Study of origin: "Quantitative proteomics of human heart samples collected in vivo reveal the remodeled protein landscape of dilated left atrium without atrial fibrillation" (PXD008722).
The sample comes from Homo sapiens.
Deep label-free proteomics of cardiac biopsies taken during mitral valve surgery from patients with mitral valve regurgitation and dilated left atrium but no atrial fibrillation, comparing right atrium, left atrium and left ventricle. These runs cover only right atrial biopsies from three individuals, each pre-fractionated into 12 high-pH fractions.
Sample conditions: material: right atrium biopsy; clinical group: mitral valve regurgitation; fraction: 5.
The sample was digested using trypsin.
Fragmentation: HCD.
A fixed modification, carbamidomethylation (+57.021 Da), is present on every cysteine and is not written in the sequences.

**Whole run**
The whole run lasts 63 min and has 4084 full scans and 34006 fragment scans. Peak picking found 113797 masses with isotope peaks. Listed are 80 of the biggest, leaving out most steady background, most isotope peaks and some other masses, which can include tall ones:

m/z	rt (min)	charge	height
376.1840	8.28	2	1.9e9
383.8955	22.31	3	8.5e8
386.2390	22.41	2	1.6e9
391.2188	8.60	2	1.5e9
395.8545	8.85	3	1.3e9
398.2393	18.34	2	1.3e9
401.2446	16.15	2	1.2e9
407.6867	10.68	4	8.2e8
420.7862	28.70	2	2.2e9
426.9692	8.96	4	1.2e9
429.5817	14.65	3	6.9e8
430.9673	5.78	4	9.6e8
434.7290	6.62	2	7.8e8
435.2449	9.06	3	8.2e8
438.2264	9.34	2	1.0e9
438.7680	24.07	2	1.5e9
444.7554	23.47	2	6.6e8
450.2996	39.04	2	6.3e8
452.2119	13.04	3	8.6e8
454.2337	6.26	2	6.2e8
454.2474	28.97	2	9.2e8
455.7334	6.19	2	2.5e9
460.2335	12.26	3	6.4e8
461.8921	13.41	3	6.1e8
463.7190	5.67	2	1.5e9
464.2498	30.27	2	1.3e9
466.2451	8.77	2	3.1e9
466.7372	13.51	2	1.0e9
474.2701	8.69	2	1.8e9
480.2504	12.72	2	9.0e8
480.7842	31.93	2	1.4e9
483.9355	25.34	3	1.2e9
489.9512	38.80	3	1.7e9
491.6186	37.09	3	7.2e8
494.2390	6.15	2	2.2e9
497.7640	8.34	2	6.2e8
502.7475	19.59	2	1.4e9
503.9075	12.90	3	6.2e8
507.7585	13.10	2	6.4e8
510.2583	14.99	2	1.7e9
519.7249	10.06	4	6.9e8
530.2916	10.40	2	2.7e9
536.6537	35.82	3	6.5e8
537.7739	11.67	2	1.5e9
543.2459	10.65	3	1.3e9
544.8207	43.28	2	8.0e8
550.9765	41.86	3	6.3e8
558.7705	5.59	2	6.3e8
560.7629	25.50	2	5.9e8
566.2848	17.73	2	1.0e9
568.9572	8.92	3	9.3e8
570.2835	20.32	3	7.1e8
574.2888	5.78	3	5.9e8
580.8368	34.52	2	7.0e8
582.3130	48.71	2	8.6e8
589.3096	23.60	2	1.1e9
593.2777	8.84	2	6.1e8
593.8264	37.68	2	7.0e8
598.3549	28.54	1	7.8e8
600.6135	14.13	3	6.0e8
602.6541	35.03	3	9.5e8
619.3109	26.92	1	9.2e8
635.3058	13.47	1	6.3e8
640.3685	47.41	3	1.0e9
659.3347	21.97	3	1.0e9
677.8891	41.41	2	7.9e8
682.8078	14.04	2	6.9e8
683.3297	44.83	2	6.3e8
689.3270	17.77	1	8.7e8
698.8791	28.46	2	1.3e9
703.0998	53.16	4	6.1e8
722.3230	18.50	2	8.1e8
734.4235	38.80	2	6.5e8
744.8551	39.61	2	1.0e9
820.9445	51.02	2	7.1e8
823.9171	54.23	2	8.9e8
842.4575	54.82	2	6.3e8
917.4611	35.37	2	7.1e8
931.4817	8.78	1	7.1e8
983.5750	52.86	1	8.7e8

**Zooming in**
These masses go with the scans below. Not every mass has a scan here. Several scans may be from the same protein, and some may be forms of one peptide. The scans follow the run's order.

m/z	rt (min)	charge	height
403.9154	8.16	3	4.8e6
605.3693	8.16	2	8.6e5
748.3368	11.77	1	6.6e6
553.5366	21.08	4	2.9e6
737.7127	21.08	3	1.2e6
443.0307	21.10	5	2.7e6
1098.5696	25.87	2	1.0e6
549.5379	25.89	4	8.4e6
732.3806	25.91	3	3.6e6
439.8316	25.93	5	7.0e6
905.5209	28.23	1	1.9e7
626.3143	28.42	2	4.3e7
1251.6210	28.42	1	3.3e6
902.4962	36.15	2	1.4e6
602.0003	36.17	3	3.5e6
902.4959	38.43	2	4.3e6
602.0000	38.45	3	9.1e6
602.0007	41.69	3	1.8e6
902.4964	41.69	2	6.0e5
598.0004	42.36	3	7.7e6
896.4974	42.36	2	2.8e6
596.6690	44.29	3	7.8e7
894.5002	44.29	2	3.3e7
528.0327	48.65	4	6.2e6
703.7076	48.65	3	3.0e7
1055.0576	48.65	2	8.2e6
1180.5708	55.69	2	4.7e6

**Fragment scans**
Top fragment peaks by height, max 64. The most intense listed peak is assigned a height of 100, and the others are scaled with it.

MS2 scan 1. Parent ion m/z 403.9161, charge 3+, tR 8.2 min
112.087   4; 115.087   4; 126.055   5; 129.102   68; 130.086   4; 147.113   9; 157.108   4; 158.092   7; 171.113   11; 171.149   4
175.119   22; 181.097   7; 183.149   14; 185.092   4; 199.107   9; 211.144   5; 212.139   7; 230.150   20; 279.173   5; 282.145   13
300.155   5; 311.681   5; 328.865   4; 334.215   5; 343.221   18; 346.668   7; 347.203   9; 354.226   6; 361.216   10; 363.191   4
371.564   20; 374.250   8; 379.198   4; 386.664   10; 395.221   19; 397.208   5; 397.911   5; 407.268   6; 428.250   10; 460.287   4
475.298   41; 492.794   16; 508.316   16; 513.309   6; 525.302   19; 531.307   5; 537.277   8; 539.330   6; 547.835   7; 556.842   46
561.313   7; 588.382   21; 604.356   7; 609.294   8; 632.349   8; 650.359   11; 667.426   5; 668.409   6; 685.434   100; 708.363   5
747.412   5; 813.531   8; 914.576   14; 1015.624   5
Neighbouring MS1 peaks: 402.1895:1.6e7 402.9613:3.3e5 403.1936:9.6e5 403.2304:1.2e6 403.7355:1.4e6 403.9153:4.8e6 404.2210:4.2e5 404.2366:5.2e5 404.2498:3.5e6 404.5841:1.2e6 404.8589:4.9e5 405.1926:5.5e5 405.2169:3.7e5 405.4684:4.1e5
Leading candidate: PPTTKPLTARK 99%
Assigned peaks: 112.087 = immonium R-NH3; 129.102 = y1-H2O; 130.086 = y1-NH3; 147.113 = y1; 171.113 = internal PT-CO; 181.097 = internal PT-H2O; 183.149 = internal PL-CO; 199.107 = internal PT; 211.144 = internal PL; 212.139 = internal TK-H2O; 230.150 = internal TK; 282.145 = internal PTT-H2O; 300.155 = internal PTT; 311.681 = b6^2; 334.215 = y6-H2O^2; 343.221 = y6^2; 371.564 = y10^3; 374.250 = y3; 379.198 = b4-H2O; 397.208 = b4; 397.911 = parent-H2O^3; 407.268 = y7^2; 428.250 = internal PTTK; 475.298 = y4; 508.316 = y9^2; 525.302 = b5; 539.330 = internal PLTAR; 547.835 = y10-H2O^2; 556.842 = y10^2; 588.382 = y5; 667.426 = y6-H2O; 668.409 = y6-NH3; 685.434 = y6; 813.531 = y7; 914.576 = y8; 1015.624 = y9

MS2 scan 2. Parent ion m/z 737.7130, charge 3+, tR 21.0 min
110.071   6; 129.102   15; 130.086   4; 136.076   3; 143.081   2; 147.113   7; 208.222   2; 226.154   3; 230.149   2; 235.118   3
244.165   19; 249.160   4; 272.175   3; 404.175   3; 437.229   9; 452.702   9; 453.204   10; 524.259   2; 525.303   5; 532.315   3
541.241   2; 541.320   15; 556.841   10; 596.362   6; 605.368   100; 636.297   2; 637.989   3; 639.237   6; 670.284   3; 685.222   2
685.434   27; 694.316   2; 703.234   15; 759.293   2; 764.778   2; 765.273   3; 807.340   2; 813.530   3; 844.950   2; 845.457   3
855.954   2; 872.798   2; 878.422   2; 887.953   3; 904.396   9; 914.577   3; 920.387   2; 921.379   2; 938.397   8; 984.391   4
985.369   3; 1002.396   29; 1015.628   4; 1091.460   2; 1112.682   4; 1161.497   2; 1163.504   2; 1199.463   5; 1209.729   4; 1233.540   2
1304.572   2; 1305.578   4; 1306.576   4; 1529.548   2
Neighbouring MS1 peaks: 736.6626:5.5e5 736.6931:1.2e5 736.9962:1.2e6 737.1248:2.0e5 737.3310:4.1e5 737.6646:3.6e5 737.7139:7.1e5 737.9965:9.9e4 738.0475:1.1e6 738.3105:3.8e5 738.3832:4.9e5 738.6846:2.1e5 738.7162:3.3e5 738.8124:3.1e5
Relative to scan 1, this peptide measures about 1001.39 Da heavier. The peaks in common include scan 1's y1, y6, y7, y8, y9 and y10^2.
Leading candidate: WLHSM[Oxidation]TDDPPTTKPLTARK 99%
Assigned peaks: 110.071 = immonium H; 129.102 = y1-H2O; 130.086 = y1-NH3; 147.113 = y1; 226.154 = internal KP; 230.149 = internal TK; 272.175 = a2; 437.229 = b3; 524.259 = b4; 525.303 = internal PPTTK; 556.841 = y10^2; 596.362 = y11-H2O^2; 605.368 = y11^2; 637.989 = y17^3; 685.434 = y6; 813.530 = y7; 855.954 = y16-CH4SO^2; 887.953 = y16^2; 914.577 = y8; 938.397 = b8-CH4SO; 984.391 = b8-H2O; 1002.396 = b8; 1015.628 = y9; 1112.682 = y10; 1209.729 = y11

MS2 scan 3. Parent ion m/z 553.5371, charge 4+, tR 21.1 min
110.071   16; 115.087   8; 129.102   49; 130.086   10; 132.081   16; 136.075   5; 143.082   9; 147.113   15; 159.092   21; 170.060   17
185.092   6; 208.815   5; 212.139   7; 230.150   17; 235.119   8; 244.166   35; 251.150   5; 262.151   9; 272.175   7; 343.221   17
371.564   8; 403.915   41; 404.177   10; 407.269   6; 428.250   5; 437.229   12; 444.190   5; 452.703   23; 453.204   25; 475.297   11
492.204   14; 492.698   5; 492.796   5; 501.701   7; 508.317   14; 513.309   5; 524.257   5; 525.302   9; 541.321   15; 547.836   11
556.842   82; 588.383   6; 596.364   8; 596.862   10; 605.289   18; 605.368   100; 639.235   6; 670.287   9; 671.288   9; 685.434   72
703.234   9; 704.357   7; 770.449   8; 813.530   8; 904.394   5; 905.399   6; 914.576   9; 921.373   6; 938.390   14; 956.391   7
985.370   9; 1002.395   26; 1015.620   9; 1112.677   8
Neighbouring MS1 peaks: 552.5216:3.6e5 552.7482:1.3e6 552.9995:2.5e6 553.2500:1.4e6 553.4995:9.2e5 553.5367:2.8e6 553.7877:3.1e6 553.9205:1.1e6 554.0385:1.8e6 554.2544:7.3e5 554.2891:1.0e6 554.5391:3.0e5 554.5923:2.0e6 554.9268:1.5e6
The same neutral mass as scan 2, at another charge and at about the same time. The peaks in common include scan 2's y1, y6, y7, y8, y9, y10, y10^2 and y11^2.
Leading candidate: WLHSM[Oxidation]TDDPPTTKPLTARK 99%
Assigned peaks: 110.071 = immonium H; 129.102 = y1-H2O; 130.086 = y1-NH3; 147.113 = y1; 159.092 = immonium W; 212.139 = internal TK-H2O; 230.150 = internal TK; 251.150 = internal LH; 272.175 = a2; 343.221 = y6^2; 371.564 = y10^3; 403.915 = y11^3; 407.269 = y7^2; 428.250 = internal PTTK; 437.229 = b3; 444.190 = b7^2; 475.297 = y4; 492.698 = b8-H2O^2; 501.701 = b8^2; 508.317 = y9^2; 524.257 = b4; 525.302 = internal PPTTK; 547.836 = y10-H2O^2; 556.842 = y10^2; 588.383 = y5; 596.364 = y11-H2O^2; 596.862 = y11-H2O^2 iso1; 605.368 = y11^2; 685.434 = y6; 813.530 = y7; 914.576 = y8; 1002.395 = b8; 1015.620 = y9; 1112.677 = y10

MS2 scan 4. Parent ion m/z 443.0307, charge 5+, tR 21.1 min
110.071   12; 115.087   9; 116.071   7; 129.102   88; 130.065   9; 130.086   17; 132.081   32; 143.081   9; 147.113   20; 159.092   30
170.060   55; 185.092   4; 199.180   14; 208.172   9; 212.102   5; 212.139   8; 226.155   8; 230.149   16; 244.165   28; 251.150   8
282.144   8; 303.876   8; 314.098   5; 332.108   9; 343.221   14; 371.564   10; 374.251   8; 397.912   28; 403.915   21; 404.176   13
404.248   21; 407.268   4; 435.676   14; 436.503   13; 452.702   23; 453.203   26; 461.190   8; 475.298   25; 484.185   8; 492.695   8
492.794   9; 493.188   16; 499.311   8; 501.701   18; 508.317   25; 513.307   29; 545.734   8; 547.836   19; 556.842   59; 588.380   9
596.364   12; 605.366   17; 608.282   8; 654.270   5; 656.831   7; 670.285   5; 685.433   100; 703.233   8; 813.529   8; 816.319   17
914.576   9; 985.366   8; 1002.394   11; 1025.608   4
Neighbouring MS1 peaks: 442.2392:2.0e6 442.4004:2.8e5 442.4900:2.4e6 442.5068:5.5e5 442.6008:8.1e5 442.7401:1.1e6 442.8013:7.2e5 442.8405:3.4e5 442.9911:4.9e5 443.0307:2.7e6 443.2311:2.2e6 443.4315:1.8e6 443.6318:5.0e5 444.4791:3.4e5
The same neutral mass as scan 2, at another charge and at about the same time. The peaks in common include scan 2's b8, y1, y6, y7, y8, y10^2 and y11^2.
Leading candidate: WLHSM[Oxidation]TDDPPTTKPLTARK 99%
Assigned peaks: 110.071 = immonium H; 129.102 = y1-H2O; 130.086 = y1-NH3; 147.113 = y1; 159.092 = immonium W; 212.139 = internal TK-H2O; 226.155 = internal KP; 230.149 = internal TK; 251.150 = internal LH; 314.098 = internal TDD-H2O; 332.108 = internal TDD; 343.221 = y6^2; 371.564 = y10^3; 374.251 = y3; 403.915 = y11^3; 404.248 = y11^3 iso1; 407.268 = y7^2; 475.298 = y4; 492.695 = b8-H2O^2; 499.311 = y9-H2O^2; 501.701 = b8^2; 508.317 = y9^2; 547.836 = y10-H2O^2; 556.842 = y10^2; 588.380 = y5; 596.364 = y11-H2O^2; 605.366 = y11^2; 685.433 = y6; 813.529 = y7; 914.576 = y8; 1002.394 = b8

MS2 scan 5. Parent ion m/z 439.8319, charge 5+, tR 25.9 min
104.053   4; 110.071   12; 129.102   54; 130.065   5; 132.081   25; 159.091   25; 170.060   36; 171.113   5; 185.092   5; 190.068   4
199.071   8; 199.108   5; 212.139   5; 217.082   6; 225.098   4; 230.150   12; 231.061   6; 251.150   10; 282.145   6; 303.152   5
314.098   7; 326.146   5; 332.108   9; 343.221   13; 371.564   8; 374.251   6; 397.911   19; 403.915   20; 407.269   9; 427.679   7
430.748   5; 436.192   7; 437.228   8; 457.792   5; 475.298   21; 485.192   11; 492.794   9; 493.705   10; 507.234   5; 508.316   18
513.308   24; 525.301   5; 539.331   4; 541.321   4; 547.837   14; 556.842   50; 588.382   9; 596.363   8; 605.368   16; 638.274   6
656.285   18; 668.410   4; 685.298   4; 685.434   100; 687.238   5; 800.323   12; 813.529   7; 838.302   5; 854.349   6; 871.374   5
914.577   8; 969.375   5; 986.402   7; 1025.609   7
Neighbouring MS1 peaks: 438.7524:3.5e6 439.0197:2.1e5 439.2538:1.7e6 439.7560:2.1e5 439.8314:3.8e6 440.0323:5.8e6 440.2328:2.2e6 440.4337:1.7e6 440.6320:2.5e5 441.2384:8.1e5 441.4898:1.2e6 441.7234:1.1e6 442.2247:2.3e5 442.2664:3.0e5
Against scan 4, the neutral mass is about 15.99 Da lighter. Recurring here: scan 4's y7, y7^2, y8, y9^2, y10^2, y10^3, y11^2 and y11^3. Shifted by that mass, divided by the ion's charge: that scan's b8 to 986.402, b8^2 to 493.705.
Leading candidate: WLHSMTDDPPTTKPLTARK 99%
Assigned peaks: 104.053 = immonium M; 110.071 = immonium H; 129.102 = y1-H2O; 159.091 = immonium W; 171.113 = internal PT-CO; 199.071 = internal TD-H2O; 199.108 = internal PT; 212.139 = internal TK-H2O; 217.082 = internal TD; 225.098 = internal HS; 230.150 = internal TK; 231.061 = internal DD; 251.150 = internal LH; 314.098 = internal TDD-H2O; 332.108 = internal TDD; 343.221 = y6^2; 371.564 = y10^3; 374.251 = y3; 403.915 = y11^3; 407.269 = y7^2; 436.192 = b7^2; 437.228 = b3; 457.792 = y8^2; 475.298 = y4; 493.705 = b8^2; 508.316 = y9^2; 525.301 = internal PPTTK; 539.331 = internal PLTAR; 547.837 = y10-H2O^2; 556.842 = y10^2; 588.382 = y5; 596.363 = y11-H2O^2; 605.368 = y11^2; 668.410 = y6-NH3; 685.434 = y6; 813.529 = y7; 871.374 = b7; 914.577 = y8; 986.402 = b8

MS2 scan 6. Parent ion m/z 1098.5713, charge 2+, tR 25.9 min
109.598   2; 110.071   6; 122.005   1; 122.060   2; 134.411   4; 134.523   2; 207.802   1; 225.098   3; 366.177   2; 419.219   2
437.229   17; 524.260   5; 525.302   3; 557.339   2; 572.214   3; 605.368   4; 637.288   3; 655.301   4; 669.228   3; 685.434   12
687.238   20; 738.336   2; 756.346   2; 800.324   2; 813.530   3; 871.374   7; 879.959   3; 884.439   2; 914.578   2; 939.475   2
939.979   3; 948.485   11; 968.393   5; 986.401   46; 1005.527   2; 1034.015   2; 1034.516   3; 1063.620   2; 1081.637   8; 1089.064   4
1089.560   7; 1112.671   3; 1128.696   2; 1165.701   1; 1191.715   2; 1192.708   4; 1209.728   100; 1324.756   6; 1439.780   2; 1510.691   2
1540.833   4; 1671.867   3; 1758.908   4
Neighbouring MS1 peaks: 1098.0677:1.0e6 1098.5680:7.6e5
Leading candidate: WLHSMTDDPPTTKPLTARK picked at isotope +1 99%
Assigned peaks: 110.071 = immonium H; 225.098 = internal HS; 419.219 = b3-H2O; 437.229 = b3; 524.260 = b4; 525.302 = internal PPTTK; 605.368 = y11^2; 637.288 = b5-H2O; 655.301 = b5; 685.434 = y6; 738.336 = b6-H2O; 756.346 = b6; 813.530 = y7; 871.374 = b7; 879.959 = y16^2; 914.578 = y8; 939.475 = y17-H2O^2; 939.979 = y17-NH3^2; 948.485 = y17^2; 968.393 = b8-H2O; 986.401 = b8; 1089.064 = parent-H2O^2; 1089.560 = parent-NH3^2; 1112.671 = y10; 1191.715 = y11-H2O; 1192.708 = y11-NH3; 1209.728 = y11; 1324.756 = y12; 1439.780 = y13; 1510.691 = b13; 1540.833 = y14; 1671.867 = y15; 1758.908 = y16

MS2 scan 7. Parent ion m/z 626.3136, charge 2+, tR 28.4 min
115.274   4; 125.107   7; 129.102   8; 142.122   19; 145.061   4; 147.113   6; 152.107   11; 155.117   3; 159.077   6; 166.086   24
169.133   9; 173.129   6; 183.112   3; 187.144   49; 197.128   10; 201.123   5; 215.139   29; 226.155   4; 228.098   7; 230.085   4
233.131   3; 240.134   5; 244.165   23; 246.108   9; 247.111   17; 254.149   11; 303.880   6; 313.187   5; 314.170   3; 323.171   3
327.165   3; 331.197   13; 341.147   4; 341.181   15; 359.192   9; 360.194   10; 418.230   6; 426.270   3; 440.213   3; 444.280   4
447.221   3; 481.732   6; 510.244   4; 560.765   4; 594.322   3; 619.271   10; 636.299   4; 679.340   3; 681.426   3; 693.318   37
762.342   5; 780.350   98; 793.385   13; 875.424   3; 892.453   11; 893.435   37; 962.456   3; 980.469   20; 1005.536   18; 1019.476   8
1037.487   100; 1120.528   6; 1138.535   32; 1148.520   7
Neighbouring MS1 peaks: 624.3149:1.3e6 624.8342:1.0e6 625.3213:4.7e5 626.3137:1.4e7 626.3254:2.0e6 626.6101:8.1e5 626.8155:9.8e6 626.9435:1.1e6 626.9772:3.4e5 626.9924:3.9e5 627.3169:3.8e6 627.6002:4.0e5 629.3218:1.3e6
Leading candidate: LTGSLSGW[Dioxidation]SSPK 90%
Assigned peaks: 129.102 = y1-H2O; 145.061 = internal GS; 147.113 = y1; 159.077 = internal TG; 173.129 = internal SL-CO; 183.112 = internal SL-H2O; 187.144 = a2; 197.128 = b2-H2O; 201.123 = internal SL; 215.139 = b2; 226.155 = y2-H2O; 228.098 = internal TGS-H2O; 244.165 = y2; 246.108 = internal TGS; 254.149 = b3-H2O; 313.187 = y3-H2O; 314.170 = y3-NH3; 331.197 = y3; 341.181 = b4-H2O; 359.192 = b4; 418.230 = y4; 447.221 = y8^2; 481.732 = y9-H2O^2; 510.244 = y10-H2O^2; 560.765 = y11-H2O^2; 619.271 = y5-NH3; 636.299 = y5; 693.318 = y6; 762.342 = y7-H2O; 780.350 = y7; 875.424 = y8-H2O; 893.435 = y8; 962.456 = y9-H2O; 980.469 = y9; 1019.476 = y10-H2O; 1037.487 = y10; 1120.528 = y11-H2O; 1138.535 = y11

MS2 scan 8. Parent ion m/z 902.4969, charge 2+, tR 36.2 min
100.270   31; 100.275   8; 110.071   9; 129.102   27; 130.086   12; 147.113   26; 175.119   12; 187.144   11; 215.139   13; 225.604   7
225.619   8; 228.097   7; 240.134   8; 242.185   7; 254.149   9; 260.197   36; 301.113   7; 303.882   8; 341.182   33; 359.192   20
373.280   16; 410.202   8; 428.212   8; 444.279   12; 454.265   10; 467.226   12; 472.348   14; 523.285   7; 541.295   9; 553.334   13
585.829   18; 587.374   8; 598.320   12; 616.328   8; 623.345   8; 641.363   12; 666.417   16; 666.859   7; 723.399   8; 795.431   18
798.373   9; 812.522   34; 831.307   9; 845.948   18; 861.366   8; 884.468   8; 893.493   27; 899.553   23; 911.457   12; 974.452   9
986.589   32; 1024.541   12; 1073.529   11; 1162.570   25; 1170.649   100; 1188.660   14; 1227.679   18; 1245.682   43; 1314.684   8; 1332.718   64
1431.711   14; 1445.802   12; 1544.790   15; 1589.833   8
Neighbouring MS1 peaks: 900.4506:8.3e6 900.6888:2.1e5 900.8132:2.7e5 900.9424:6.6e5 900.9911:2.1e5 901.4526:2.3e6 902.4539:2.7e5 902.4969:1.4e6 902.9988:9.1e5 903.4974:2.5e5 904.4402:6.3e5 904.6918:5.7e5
Against scan 7, this peptide measures about 552.37 Da heavier. Recurring here: that scan's b2, b4 and y1. Shifted by that mass, divided by the ion's charge: that scan's y5 to 1188.660 (y10 here), y6 to 1245.682 (y11 here), y7 to 1332.718 (y12 here), y8 to 1445.802 (y13 here), y8^2 to 723.399 (y13^2 here).
Leading candidate: LTGSLSGW[Oxidation]SSPKDVILK 90%
Assigned peaks: 129.102 = y1-H2O; 130.086 = y1-NH3; 147.113 = y1; 187.144 = a2; 215.139 = b2; 242.185 = y2-H2O; 254.149 = b3-H2O; 260.197 = y2; 341.182 = b4-H2O; 359.192 = b4; 373.280 = y3; 428.212 = internal SPKD; 454.265 = b5-H2O; 472.348 = y4; 541.295 = b6-H2O; 553.334 = internal PKDVI; 585.829 = y10-H2O^2; 587.374 = y5; 598.320 = b7-H2O; 616.328 = b7; 623.345 = y11^2; 666.417 = internal PKDVIL; 666.859 = y12^2; 723.399 = y13^2; 795.431 = y15^2; 812.522 = y7; 845.948 = y16^2; 893.493 = parent-H2O^2; 899.553 = y8; 974.452 = b10-H2O; 986.589 = y9; 1170.649 = y10-H2O; 1188.660 = y10; 1227.679 = y11-H2O; 1245.682 = y11; 1332.718 = y12; 1431.711 = b14; 1445.802 = y13; 1544.790 = b15

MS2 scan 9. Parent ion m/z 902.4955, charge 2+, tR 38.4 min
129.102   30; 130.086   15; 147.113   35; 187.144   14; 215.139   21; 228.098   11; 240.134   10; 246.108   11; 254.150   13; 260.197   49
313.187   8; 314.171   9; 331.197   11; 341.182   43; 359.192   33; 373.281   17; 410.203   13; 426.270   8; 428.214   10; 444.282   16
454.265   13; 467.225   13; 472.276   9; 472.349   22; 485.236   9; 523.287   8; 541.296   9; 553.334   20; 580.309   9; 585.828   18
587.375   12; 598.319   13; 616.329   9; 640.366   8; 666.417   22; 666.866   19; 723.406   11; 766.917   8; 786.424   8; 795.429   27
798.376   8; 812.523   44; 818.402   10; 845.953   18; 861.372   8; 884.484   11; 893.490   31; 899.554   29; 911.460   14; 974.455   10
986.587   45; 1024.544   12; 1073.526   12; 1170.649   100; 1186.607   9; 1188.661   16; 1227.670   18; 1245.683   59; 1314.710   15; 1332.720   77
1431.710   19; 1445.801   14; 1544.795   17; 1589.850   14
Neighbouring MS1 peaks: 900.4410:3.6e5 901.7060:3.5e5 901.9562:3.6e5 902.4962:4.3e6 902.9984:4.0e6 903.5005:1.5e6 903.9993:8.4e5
Same precursor as scan 8, but 2 min later. The peaks in common include scan 8's y10, y11, y12, y12^2, y13, y13^2, y15^2 and y16^2.
Leading candidate: LTGSLSGW[Oxidation]SSPKDVILK 90%
Assigned peaks: 129.102 = y1-H2O; 130.086 = y1-NH3; 147.113 = y1; 187.144 = a2; 215.139 = b2; 228.098 = internal TGS-H2O; 246.108 = internal TGS; 254.150 = b3-H2O; 260.197 = y2; 313.187 = internal SPK; 331.197 = a4; 341.182 = b4-H2O; 359.192 = b4; 373.281 = y3; 428.214 = internal SPKD; 444.282 = a5; 454.265 = b5-H2O; 472.276 = b5; 472.349 = y4; 541.296 = b6-H2O; 553.334 = internal PKDVI; 585.828 = y10-H2O^2; 587.375 = y5; 598.319 = b7-H2O; 616.329 = b7; 666.417 = internal PKDVIL; 666.866 = y12^2; 723.406 = y13^2; 766.917 = y14^2; 786.424 = y15-H2O^2; 795.429 = y15^2; 812.523 = y7; 818.402 = b8; 845.953 = y16^2; 893.490 = parent-H2O^2; 899.554 = y8; 974.455 = b10-H2O; 986.587 = y9; 1170.649 = y10-H2O; 1188.661 = y10; 1227.670 = y11-H2O; 1245.683 = y11; 1314.710 = y12-H2O; 1332.720 = y12; 1431.710 = b14; 1445.801 = y13; 1544.795 = b15; 1589.850 = y15

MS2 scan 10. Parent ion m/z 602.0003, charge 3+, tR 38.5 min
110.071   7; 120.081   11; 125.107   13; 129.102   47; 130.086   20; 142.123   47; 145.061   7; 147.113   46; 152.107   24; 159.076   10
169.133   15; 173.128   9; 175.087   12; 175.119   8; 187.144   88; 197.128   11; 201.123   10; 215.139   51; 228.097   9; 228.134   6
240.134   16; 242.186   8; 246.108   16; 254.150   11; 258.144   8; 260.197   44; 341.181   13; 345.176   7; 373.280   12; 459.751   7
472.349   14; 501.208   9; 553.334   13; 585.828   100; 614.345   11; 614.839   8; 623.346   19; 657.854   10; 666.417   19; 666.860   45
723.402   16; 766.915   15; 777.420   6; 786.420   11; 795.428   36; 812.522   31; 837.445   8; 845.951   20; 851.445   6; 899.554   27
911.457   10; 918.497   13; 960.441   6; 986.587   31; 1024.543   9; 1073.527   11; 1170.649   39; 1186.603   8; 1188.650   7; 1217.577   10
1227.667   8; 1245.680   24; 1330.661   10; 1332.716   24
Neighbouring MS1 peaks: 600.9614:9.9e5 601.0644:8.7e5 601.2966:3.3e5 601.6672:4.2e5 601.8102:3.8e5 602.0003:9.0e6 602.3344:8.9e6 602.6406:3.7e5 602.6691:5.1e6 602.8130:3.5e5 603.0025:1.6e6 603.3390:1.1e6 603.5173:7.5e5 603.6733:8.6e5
The same neutral mass as scan 8, in a different charge state, but 2 min later. The peaks in common include that scan's y10, y11, y11^2, y12, y12^2, y13^2, y15^2 and y16^2.
Leading candidate: LTGSLSGW[Oxidation]SSPKDVILK 90%
Assigned peaks: 129.102 = y1-H2O; 130.086 = y1-NH3; 145.061 = internal GS; 147.113 = y1; 159.076 = internal TG; 173.128 = internal SL-CO; 187.144 = y3^2; 197.128 = b2-H2O; 201.123 = internal SL; 215.139 = b2; 228.097 = internal TGS-H2O; 240.134 = internal GSL-H2O; 242.186 = y2-H2O; 246.108 = internal TGS; 254.150 = b3-H2O; 258.144 = internal GSL; 260.197 = y2; 341.181 = b4-H2O; 345.176 = internal GSLS; 373.280 = y3; 472.349 = y4; 553.334 = internal PKDVI; 585.828 = y10-H2O^2; 614.345 = y11-H2O^2; 623.346 = y11^2; 657.854 = y12-H2O^2; 666.417 = internal PKDVIL; 666.860 = y12^2; 723.402 = y13^2; 766.915 = y14^2; 786.420 = y15-H2O^2; 795.428 = y15^2; 812.522 = y7; 837.445 = y16-NH3^2; 845.951 = y16^2; 899.554 = y8; 986.587 = y9; 1170.649 = y10-H2O; 1188.650 = y10; 1227.667 = y11-H2O; 1245.680 = y11; 1332.716 = y12

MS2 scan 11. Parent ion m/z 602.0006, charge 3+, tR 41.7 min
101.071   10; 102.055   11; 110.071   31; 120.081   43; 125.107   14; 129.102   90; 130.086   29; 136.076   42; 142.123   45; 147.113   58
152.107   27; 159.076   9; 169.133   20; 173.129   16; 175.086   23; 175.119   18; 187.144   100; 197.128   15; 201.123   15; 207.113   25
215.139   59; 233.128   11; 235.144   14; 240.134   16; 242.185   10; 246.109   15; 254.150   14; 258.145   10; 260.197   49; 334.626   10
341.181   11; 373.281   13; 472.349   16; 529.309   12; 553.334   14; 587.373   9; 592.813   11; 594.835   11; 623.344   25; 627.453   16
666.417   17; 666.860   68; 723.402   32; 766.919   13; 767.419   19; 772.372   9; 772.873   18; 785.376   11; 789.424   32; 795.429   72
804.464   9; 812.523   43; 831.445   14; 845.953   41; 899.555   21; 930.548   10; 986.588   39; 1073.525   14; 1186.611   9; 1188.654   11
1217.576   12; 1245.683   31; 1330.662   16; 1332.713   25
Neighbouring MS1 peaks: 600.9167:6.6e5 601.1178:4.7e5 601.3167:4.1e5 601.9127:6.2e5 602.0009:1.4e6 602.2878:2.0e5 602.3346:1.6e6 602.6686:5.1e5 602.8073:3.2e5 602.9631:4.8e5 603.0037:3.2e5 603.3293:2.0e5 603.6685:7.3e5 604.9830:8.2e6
The same neutral mass as scan 8, at another charge, but 5 min later. The peaks in common include scan 8's y10, y11, y11^2, y12, y12^2, y13^2, y15^2 and y16^2.
Leading candidate: LTGSLSGW[Oxidation]SSPKDVILK 90%
Assigned peaks: 129.102 = y1-H2O; 130.086 = y1-NH3; 147.113 = y1; 159.076 = internal TG; 173.129 = internal SL-CO; 187.144 = y3^2; 197.128 = b2-H2O; 201.123 = internal SL; 215.139 = b2; 240.134 = internal GSL-H2O; 242.185 = y2-H2O; 246.109 = internal TGS; 254.150 = b3-H2O; 258.145 = internal GSL; 260.197 = y2; 341.181 = b4-H2O; 373.281 = y3; 472.349 = y4; 553.334 = internal PKDVI; 587.373 = y5; 594.835 = y10^2; 623.344 = y11^2; 666.417 = internal PKDVIL; 666.860 = y12^2; 723.402 = y13^2; 766.919 = y14^2; 767.419 = y14^2 iso1; 795.429 = y15^2; 812.523 = y7; 845.953 = y16^2; 899.555 = y8; 986.588 = y9; 1188.654 = y10; 1245.683 = y11; 1332.713 = y12

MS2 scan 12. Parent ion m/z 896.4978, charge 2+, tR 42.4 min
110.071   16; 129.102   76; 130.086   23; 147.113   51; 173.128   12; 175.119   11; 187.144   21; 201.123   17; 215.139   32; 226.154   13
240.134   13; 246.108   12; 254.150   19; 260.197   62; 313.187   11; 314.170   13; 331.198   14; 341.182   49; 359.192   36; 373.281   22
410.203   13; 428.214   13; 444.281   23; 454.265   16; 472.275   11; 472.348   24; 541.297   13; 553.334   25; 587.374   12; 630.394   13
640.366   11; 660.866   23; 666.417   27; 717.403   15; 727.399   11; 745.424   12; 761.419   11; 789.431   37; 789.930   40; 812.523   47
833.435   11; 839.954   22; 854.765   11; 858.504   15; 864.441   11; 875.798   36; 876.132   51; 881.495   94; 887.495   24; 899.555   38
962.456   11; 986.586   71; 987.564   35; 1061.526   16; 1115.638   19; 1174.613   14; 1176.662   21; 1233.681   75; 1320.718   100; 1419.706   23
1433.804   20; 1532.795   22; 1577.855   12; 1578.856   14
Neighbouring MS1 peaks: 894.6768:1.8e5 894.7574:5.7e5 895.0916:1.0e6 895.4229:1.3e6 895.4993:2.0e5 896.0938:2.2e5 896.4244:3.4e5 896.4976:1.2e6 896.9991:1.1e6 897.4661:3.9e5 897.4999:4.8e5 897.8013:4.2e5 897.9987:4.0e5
Relative to scan 9, the neutral mass is about 12.00 Da lighter. The peaks in common include that scan's y1, y2, y3, y4, y5, y7, y8 and y9. Shifted by that mass: that scan's b14 to 1419.706, b15 to 1532.795, y10 to 1176.662, y11 to 1233.681, y12 to 1320.718.
Leading candidate: LTGSLSGW[Trp->Kynurenin]SSPKDVILK 90%
Assigned peaks: 129.102 = y1-H2O; 130.086 = y1-NH3; 147.113 = y1; 173.128 = internal SL-CO; 187.144 = a2; 201.123 = internal SL; 215.139 = b2; 226.154 = internal PK; 246.108 = internal TGS; 254.150 = b3-H2O; 260.197 = y2; 313.187 = internal SPK; 331.198 = a4; 341.182 = b4-H2O; 359.192 = b4; 373.281 = y3; 428.214 = internal SPKD; 444.281 = a5; 454.265 = b5-H2O; 472.275 = b5; 472.348 = y4; 541.297 = b6-H2O; 553.334 = internal PKDVI; 587.374 = y5; 660.866 = y12^2; 666.417 = internal PKDVIL; 717.403 = y13^2; 789.431 = y15^2; 789.930 = y15^2 iso1; 812.523 = y7; 839.954 = y16^2; 887.495 = parent-H2O^2; 899.555 = y8; 962.456 = b10-H2O; 986.586 = y9; 1176.662 = y10; 1233.681 = y11; 1320.718 = y12; 1419.706 = b14; 1433.804 = y13; 1532.795 = b15; 1577.855 = y15; 1578.856 = y15 iso1

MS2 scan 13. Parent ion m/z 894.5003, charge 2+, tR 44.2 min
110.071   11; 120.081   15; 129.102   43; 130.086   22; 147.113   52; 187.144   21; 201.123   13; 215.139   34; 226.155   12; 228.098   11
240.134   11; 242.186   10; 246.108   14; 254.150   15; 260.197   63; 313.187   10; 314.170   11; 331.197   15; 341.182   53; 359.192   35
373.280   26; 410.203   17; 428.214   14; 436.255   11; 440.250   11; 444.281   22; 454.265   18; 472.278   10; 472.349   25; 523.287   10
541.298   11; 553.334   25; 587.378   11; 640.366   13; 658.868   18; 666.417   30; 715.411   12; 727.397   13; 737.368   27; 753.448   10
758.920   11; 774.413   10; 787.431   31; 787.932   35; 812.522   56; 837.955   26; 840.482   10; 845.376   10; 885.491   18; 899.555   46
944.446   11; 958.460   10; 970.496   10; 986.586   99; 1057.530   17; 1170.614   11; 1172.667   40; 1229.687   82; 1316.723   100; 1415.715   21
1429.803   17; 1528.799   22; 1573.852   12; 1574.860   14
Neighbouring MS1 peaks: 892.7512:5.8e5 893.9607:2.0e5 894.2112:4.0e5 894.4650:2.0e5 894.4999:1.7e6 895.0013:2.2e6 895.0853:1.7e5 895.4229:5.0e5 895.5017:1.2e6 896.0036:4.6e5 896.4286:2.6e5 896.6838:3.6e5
Against scan 12, this peptide measures about 3.99 Da lighter. Shared peaks include that scan's y1, y2, y3, y4, y5, y7, y8 and y9. Shifted by that mass: that scan's b14 to 1415.715, b15 to 1528.799, y10 to 1172.667, y11 to 1229.687, y12 to 1316.723.
Leading candidate: LTGSLSGWSSPKDVILK 99%
Assigned peaks: 129.102 = y1-H2O; 130.086 = y1-NH3; 147.113 = y1; 187.144 = a2; 201.123 = internal SL; 215.139 = b2; 226.155 = internal PK; 228.098 = internal TGS-H2O; 242.186 = y2-H2O; 246.108 = internal TGS; 254.150 = b3-H2O; 260.197 = y2; 313.187 = internal SPK; 331.197 = a4; 341.182 = b4-H2O; 359.192 = b4; 373.280 = y3; 428.214 = internal SPKD; 440.250 = internal PKDV; 444.281 = a5; 454.265 = b5-H2O; 472.278 = b5; 472.349 = y4; 541.298 = b6-H2O; 553.334 = internal PKDVI; 587.378 = y5; 658.868 = y12^2; 666.417 = internal PKDVIL; 715.411 = y13^2; 758.920 = y14^2; 787.431 = y15^2; 787.932 = y15^2 iso1; 812.522 = y7; 837.955 = y16^2; 885.491 = parent-H2O^2; 899.555 = y8; 958.460 = b10-H2O; 986.586 = y9; 1172.667 = y10; 1229.687 = y11; 1316.723 = y12; 1415.715 = b14; 1429.803 = y13; 1528.799 = b15; 1573.852 = y15; 1574.860 = y15 iso1

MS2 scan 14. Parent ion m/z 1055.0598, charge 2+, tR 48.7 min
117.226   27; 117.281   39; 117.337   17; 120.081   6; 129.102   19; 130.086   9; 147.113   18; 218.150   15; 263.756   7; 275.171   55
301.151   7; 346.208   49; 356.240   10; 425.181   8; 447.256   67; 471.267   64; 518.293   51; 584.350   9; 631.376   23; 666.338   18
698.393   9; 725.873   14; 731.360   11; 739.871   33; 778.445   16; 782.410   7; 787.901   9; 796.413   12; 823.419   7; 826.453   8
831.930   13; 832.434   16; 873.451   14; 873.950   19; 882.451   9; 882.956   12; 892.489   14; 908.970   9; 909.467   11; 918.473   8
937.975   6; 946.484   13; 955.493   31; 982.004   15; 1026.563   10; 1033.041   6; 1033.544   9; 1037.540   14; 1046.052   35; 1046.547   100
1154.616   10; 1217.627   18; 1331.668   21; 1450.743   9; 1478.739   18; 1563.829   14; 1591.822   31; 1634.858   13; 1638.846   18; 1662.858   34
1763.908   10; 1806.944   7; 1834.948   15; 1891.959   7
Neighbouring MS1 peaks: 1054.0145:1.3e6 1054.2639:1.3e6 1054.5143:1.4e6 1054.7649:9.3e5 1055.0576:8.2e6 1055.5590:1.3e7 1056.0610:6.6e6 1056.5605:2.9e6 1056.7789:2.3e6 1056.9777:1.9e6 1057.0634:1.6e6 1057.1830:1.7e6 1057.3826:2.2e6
Leading candidate: RAKDINQEVYNFLATAGAK 99%
Assigned peaks: 120.081 = immonium F; 129.102 = y1-H2O; 130.086 = y1-NH3; 147.113 = y1; 218.150 = y2; 275.171 = y3; 301.151 = internal ATAG; 346.208 = y4; 356.240 = b3; 425.181 = internal YNF; 447.256 = y5; 471.267 = b4; 518.293 = y6; 584.350 = b5; 631.376 = y7; 666.338 = b11^2; 698.393 = b6; 731.360 = b12-NH3^2; 739.871 = b12^2; 778.445 = y8; 787.901 = b13-NH3^2; 796.413 = b13^2; 823.419 = b14-NH3^2; 826.453 = b7; 831.930 = b14^2; 832.434 = b14^2 iso1; 873.451 = b15-H2O^2; 873.950 = b15-NH3^2; 882.451 = b15^2; 882.956 = b15^2 iso1; 892.489 = y9; 908.970 = b16-H2O^2; 909.467 = b16-NH3^2; 937.975 = b17-NH3^2; 946.484 = b17^2; 955.493 = b8; 982.004 = b18^2; 1037.540 = b9-NH3; 1046.052 = parent-H2O^2; 1046.547 = parent-NH3^2; 1154.616 = y11; 1217.627 = b10; 1331.668 = b11; 1450.743 = a12; 1478.739 = b12; 1563.829 = a13; 1591.822 = b13; 1634.858 = a14; 1638.846 = y15; 1662.858 = b14; 1763.908 = b15; 1806.944 = a16; 1834.948 = b16; 1891.959 = b17

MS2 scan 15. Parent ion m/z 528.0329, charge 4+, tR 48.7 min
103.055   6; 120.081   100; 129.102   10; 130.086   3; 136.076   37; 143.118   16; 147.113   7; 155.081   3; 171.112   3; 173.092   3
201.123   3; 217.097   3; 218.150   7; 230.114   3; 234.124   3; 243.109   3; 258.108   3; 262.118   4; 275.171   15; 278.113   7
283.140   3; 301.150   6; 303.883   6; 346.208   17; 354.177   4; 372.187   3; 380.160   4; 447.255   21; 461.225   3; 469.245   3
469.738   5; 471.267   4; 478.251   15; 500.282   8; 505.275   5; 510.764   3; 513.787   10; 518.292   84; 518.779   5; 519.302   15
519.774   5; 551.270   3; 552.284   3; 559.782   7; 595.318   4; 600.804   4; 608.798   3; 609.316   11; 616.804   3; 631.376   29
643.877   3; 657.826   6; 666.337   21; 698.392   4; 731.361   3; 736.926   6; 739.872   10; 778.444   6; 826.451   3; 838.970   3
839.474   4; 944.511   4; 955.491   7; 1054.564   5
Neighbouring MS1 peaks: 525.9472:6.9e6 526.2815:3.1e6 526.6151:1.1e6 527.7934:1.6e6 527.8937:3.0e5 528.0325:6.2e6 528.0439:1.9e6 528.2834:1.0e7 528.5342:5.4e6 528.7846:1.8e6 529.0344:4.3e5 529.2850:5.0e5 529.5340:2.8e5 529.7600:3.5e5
Same neutral mass as scan 14, in a different charge state and at about the same time. The peaks in common include scan 14's y1, y2, y3, y4, y5, y6, y7 and y8.
Leading candidate: RAKDINQEVYNFLATAGAK 99%
Assigned peaks: 120.081 = immonium F; 129.102 = y1-H2O; 130.086 = y1-NH3; 136.076 = immonium Y; 147.113 = y1; 155.081 = internal AT-H2O; 173.092 = internal AT; 201.123 = y2-NH3; 218.150 = y2; 230.114 = internal TAG; 234.124 = internal NF-CO; 243.109 = internal NQ; 258.108 = internal QE; 262.118 = internal NF; 275.171 = y3; 278.113 = internal YN; 301.150 = internal ATAG; 346.208 = y4; 447.255 = y5; 469.245 = b8-H2O^2; 469.738 = b8-NH3^2; 471.267 = b4; 478.251 = b8^2; 500.282 = y6-H2O; 518.292 = y6; 518.779 = b9-H2O^2; 600.804 = b10-NH3^2; 609.316 = b10^2; 631.376 = y7; 657.826 = b11-NH3^2; 666.337 = b11^2; 698.392 = b6; 731.361 = b12-NH3^2; 739.872 = b12^2; 778.444 = y8; 826.451 = b7; 955.491 = b8; 1054.564 = b9

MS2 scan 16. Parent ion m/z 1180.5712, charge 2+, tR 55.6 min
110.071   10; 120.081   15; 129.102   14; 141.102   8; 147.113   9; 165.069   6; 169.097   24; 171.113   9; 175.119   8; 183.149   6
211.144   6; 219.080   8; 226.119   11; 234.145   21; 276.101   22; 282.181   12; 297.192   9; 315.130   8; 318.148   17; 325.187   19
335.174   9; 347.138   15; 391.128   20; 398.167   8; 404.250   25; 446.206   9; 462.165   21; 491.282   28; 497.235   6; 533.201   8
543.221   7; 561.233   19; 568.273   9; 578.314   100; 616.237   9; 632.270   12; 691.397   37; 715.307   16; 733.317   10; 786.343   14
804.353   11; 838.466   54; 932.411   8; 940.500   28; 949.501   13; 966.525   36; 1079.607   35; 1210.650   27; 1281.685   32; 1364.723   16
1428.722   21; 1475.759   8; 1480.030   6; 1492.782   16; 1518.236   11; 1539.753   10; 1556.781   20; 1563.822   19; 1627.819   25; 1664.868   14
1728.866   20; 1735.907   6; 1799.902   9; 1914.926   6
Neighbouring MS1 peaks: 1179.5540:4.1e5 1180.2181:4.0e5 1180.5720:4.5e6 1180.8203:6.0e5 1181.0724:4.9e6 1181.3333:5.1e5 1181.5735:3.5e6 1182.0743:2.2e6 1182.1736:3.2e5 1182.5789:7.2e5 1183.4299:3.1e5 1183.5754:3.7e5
Leading candidate: VAM[Oxidation]QDATAQM[Oxidation]AMLQFISSGLSK 99%
Assigned peaks: 120.081 = immonium F; 129.102 = y1-H2O; 147.113 = y1; 171.113 = b2; 219.080 = internal AM[Oxidation]; 234.145 = y2; 276.101 = internal M[Oxidation]Q; 315.130 = internal QDA; 318.148 = b3; 347.138 = internal AM[Oxidation]Q; 391.128 = internal M[Oxidation]QD; 404.250 = y4; 446.206 = b4; 462.165 = internal AM[Oxidation]QD; 491.282 = y5; 497.235 = b5-CH4SO; 543.221 = b5-H2O; 561.233 = b5; 568.273 = b6-CH4SO; 578.314 = y6; 632.270 = b6; 691.397 = y7; 715.307 = b7-H2O; 733.317 = b7; 786.343 = b8-H2O; 804.353 = b8; 838.466 = y8; 932.411 = b9; 949.501 = y9-NH3; 966.525 = y9; 1079.607 = y10; 1210.650 = y11; 1281.685 = y12; 1364.723 = y13-CH4SO; 1428.722 = y13; 1492.782 = y14-CH4SO; 1539.753 = y14-NH3; 1556.781 = y14; 1563.822 = y15-CH4SO; 1627.819 = y15; 1664.868 = y16-CH4SO; 1728.866 = y16; 1735.907 = y17-CH4SO; 1799.902 = y17; 1914.926 = y18

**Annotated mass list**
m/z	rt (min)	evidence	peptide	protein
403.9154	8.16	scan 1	PPTTKPLTARK	NDUFA12
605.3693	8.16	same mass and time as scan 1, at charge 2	PPTTKPLTARK	NDUFA12
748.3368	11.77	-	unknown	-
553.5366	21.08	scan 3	WLHSM[Oxidation]TDDPPTTKPLTARK	NDUFA12
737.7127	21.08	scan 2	WLHSM[Oxidation]TDDPPTTKPLTARK	NDUFA12
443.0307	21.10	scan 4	WLHSM[Oxidation]TDDPPTTKPLTARK	NDUFA12
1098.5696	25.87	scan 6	WLHSMTDDPPTTKPLTARK picked at isotope +1	NDUFA12
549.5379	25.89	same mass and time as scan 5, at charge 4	WLHSMTDDPPTTKPLTARK	NDUFA12
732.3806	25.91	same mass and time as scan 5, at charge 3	WLHSMTDDPPTTKPLTARK	NDUFA12
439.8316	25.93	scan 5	WLHSMTDDPPTTKPLTARK	NDUFA12
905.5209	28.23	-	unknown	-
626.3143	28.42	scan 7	LTGSLSGW[Dioxidation]SSPK	ACO2
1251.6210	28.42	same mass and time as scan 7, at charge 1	LTGSLSGW[Dioxidation]SSPK	ACO2
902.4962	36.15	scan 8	LTGSLSGW[Oxidation]SSPKDVILK	ACO2
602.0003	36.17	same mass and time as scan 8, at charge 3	LTGSLSGW[Oxidation]SSPKDVILK	ACO2
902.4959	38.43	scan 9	LTGSLSGW[Oxidation]SSPKDVILK	ACO2
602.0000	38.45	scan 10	LTGSLSGW[Oxidation]SSPKDVILK	ACO2
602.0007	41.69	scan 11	LTGSLSGW[Oxidation]SSPKDVILK	ACO2
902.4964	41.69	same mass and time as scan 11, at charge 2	LTGSLSGW[Oxidation]SSPKDVILK	ACO2
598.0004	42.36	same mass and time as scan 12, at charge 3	LTGSLSGW[Trp->Kynurenin]SSPKDVILK	ACO2
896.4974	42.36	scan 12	LTGSLSGW[Trp->Kynurenin]SSPKDVILK	ACO2
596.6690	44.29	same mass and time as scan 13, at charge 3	LTGSLSGWSSPKDVILK	ACO2
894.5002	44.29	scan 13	LTGSLSGWSSPKDVILK	ACO2
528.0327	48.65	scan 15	RAKDINQEVYNFLATAGAK	ACO2
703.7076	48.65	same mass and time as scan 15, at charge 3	RAKDINQEVYNFLATAGAK	ACO2
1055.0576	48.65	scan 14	RAKDINQEVYNFLATAGAK	ACO2
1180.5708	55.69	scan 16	VAM[Oxidation]QDATAQM[Oxidation]AMLQFISSGLSK	ACO2

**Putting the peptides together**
- Scans 1, 2, 3, 4, 5 and 6: 2 peptides of NADH dehydrogenase [ubiquinone] 1 alpha subcomplex subunit 12 (NDUFA12, Q9UI09). These scans cover residues 89-107 of its 145 residues.
- Scans 7, 8, 9, 10, 11, 12, 13, 14, 15 and 16: 4 peptides of Aconitate hydratase, mitochondrial (ACO2, Q99798). These scans cover residues 96-117, 142-160 and 234-250 of its 780 residues.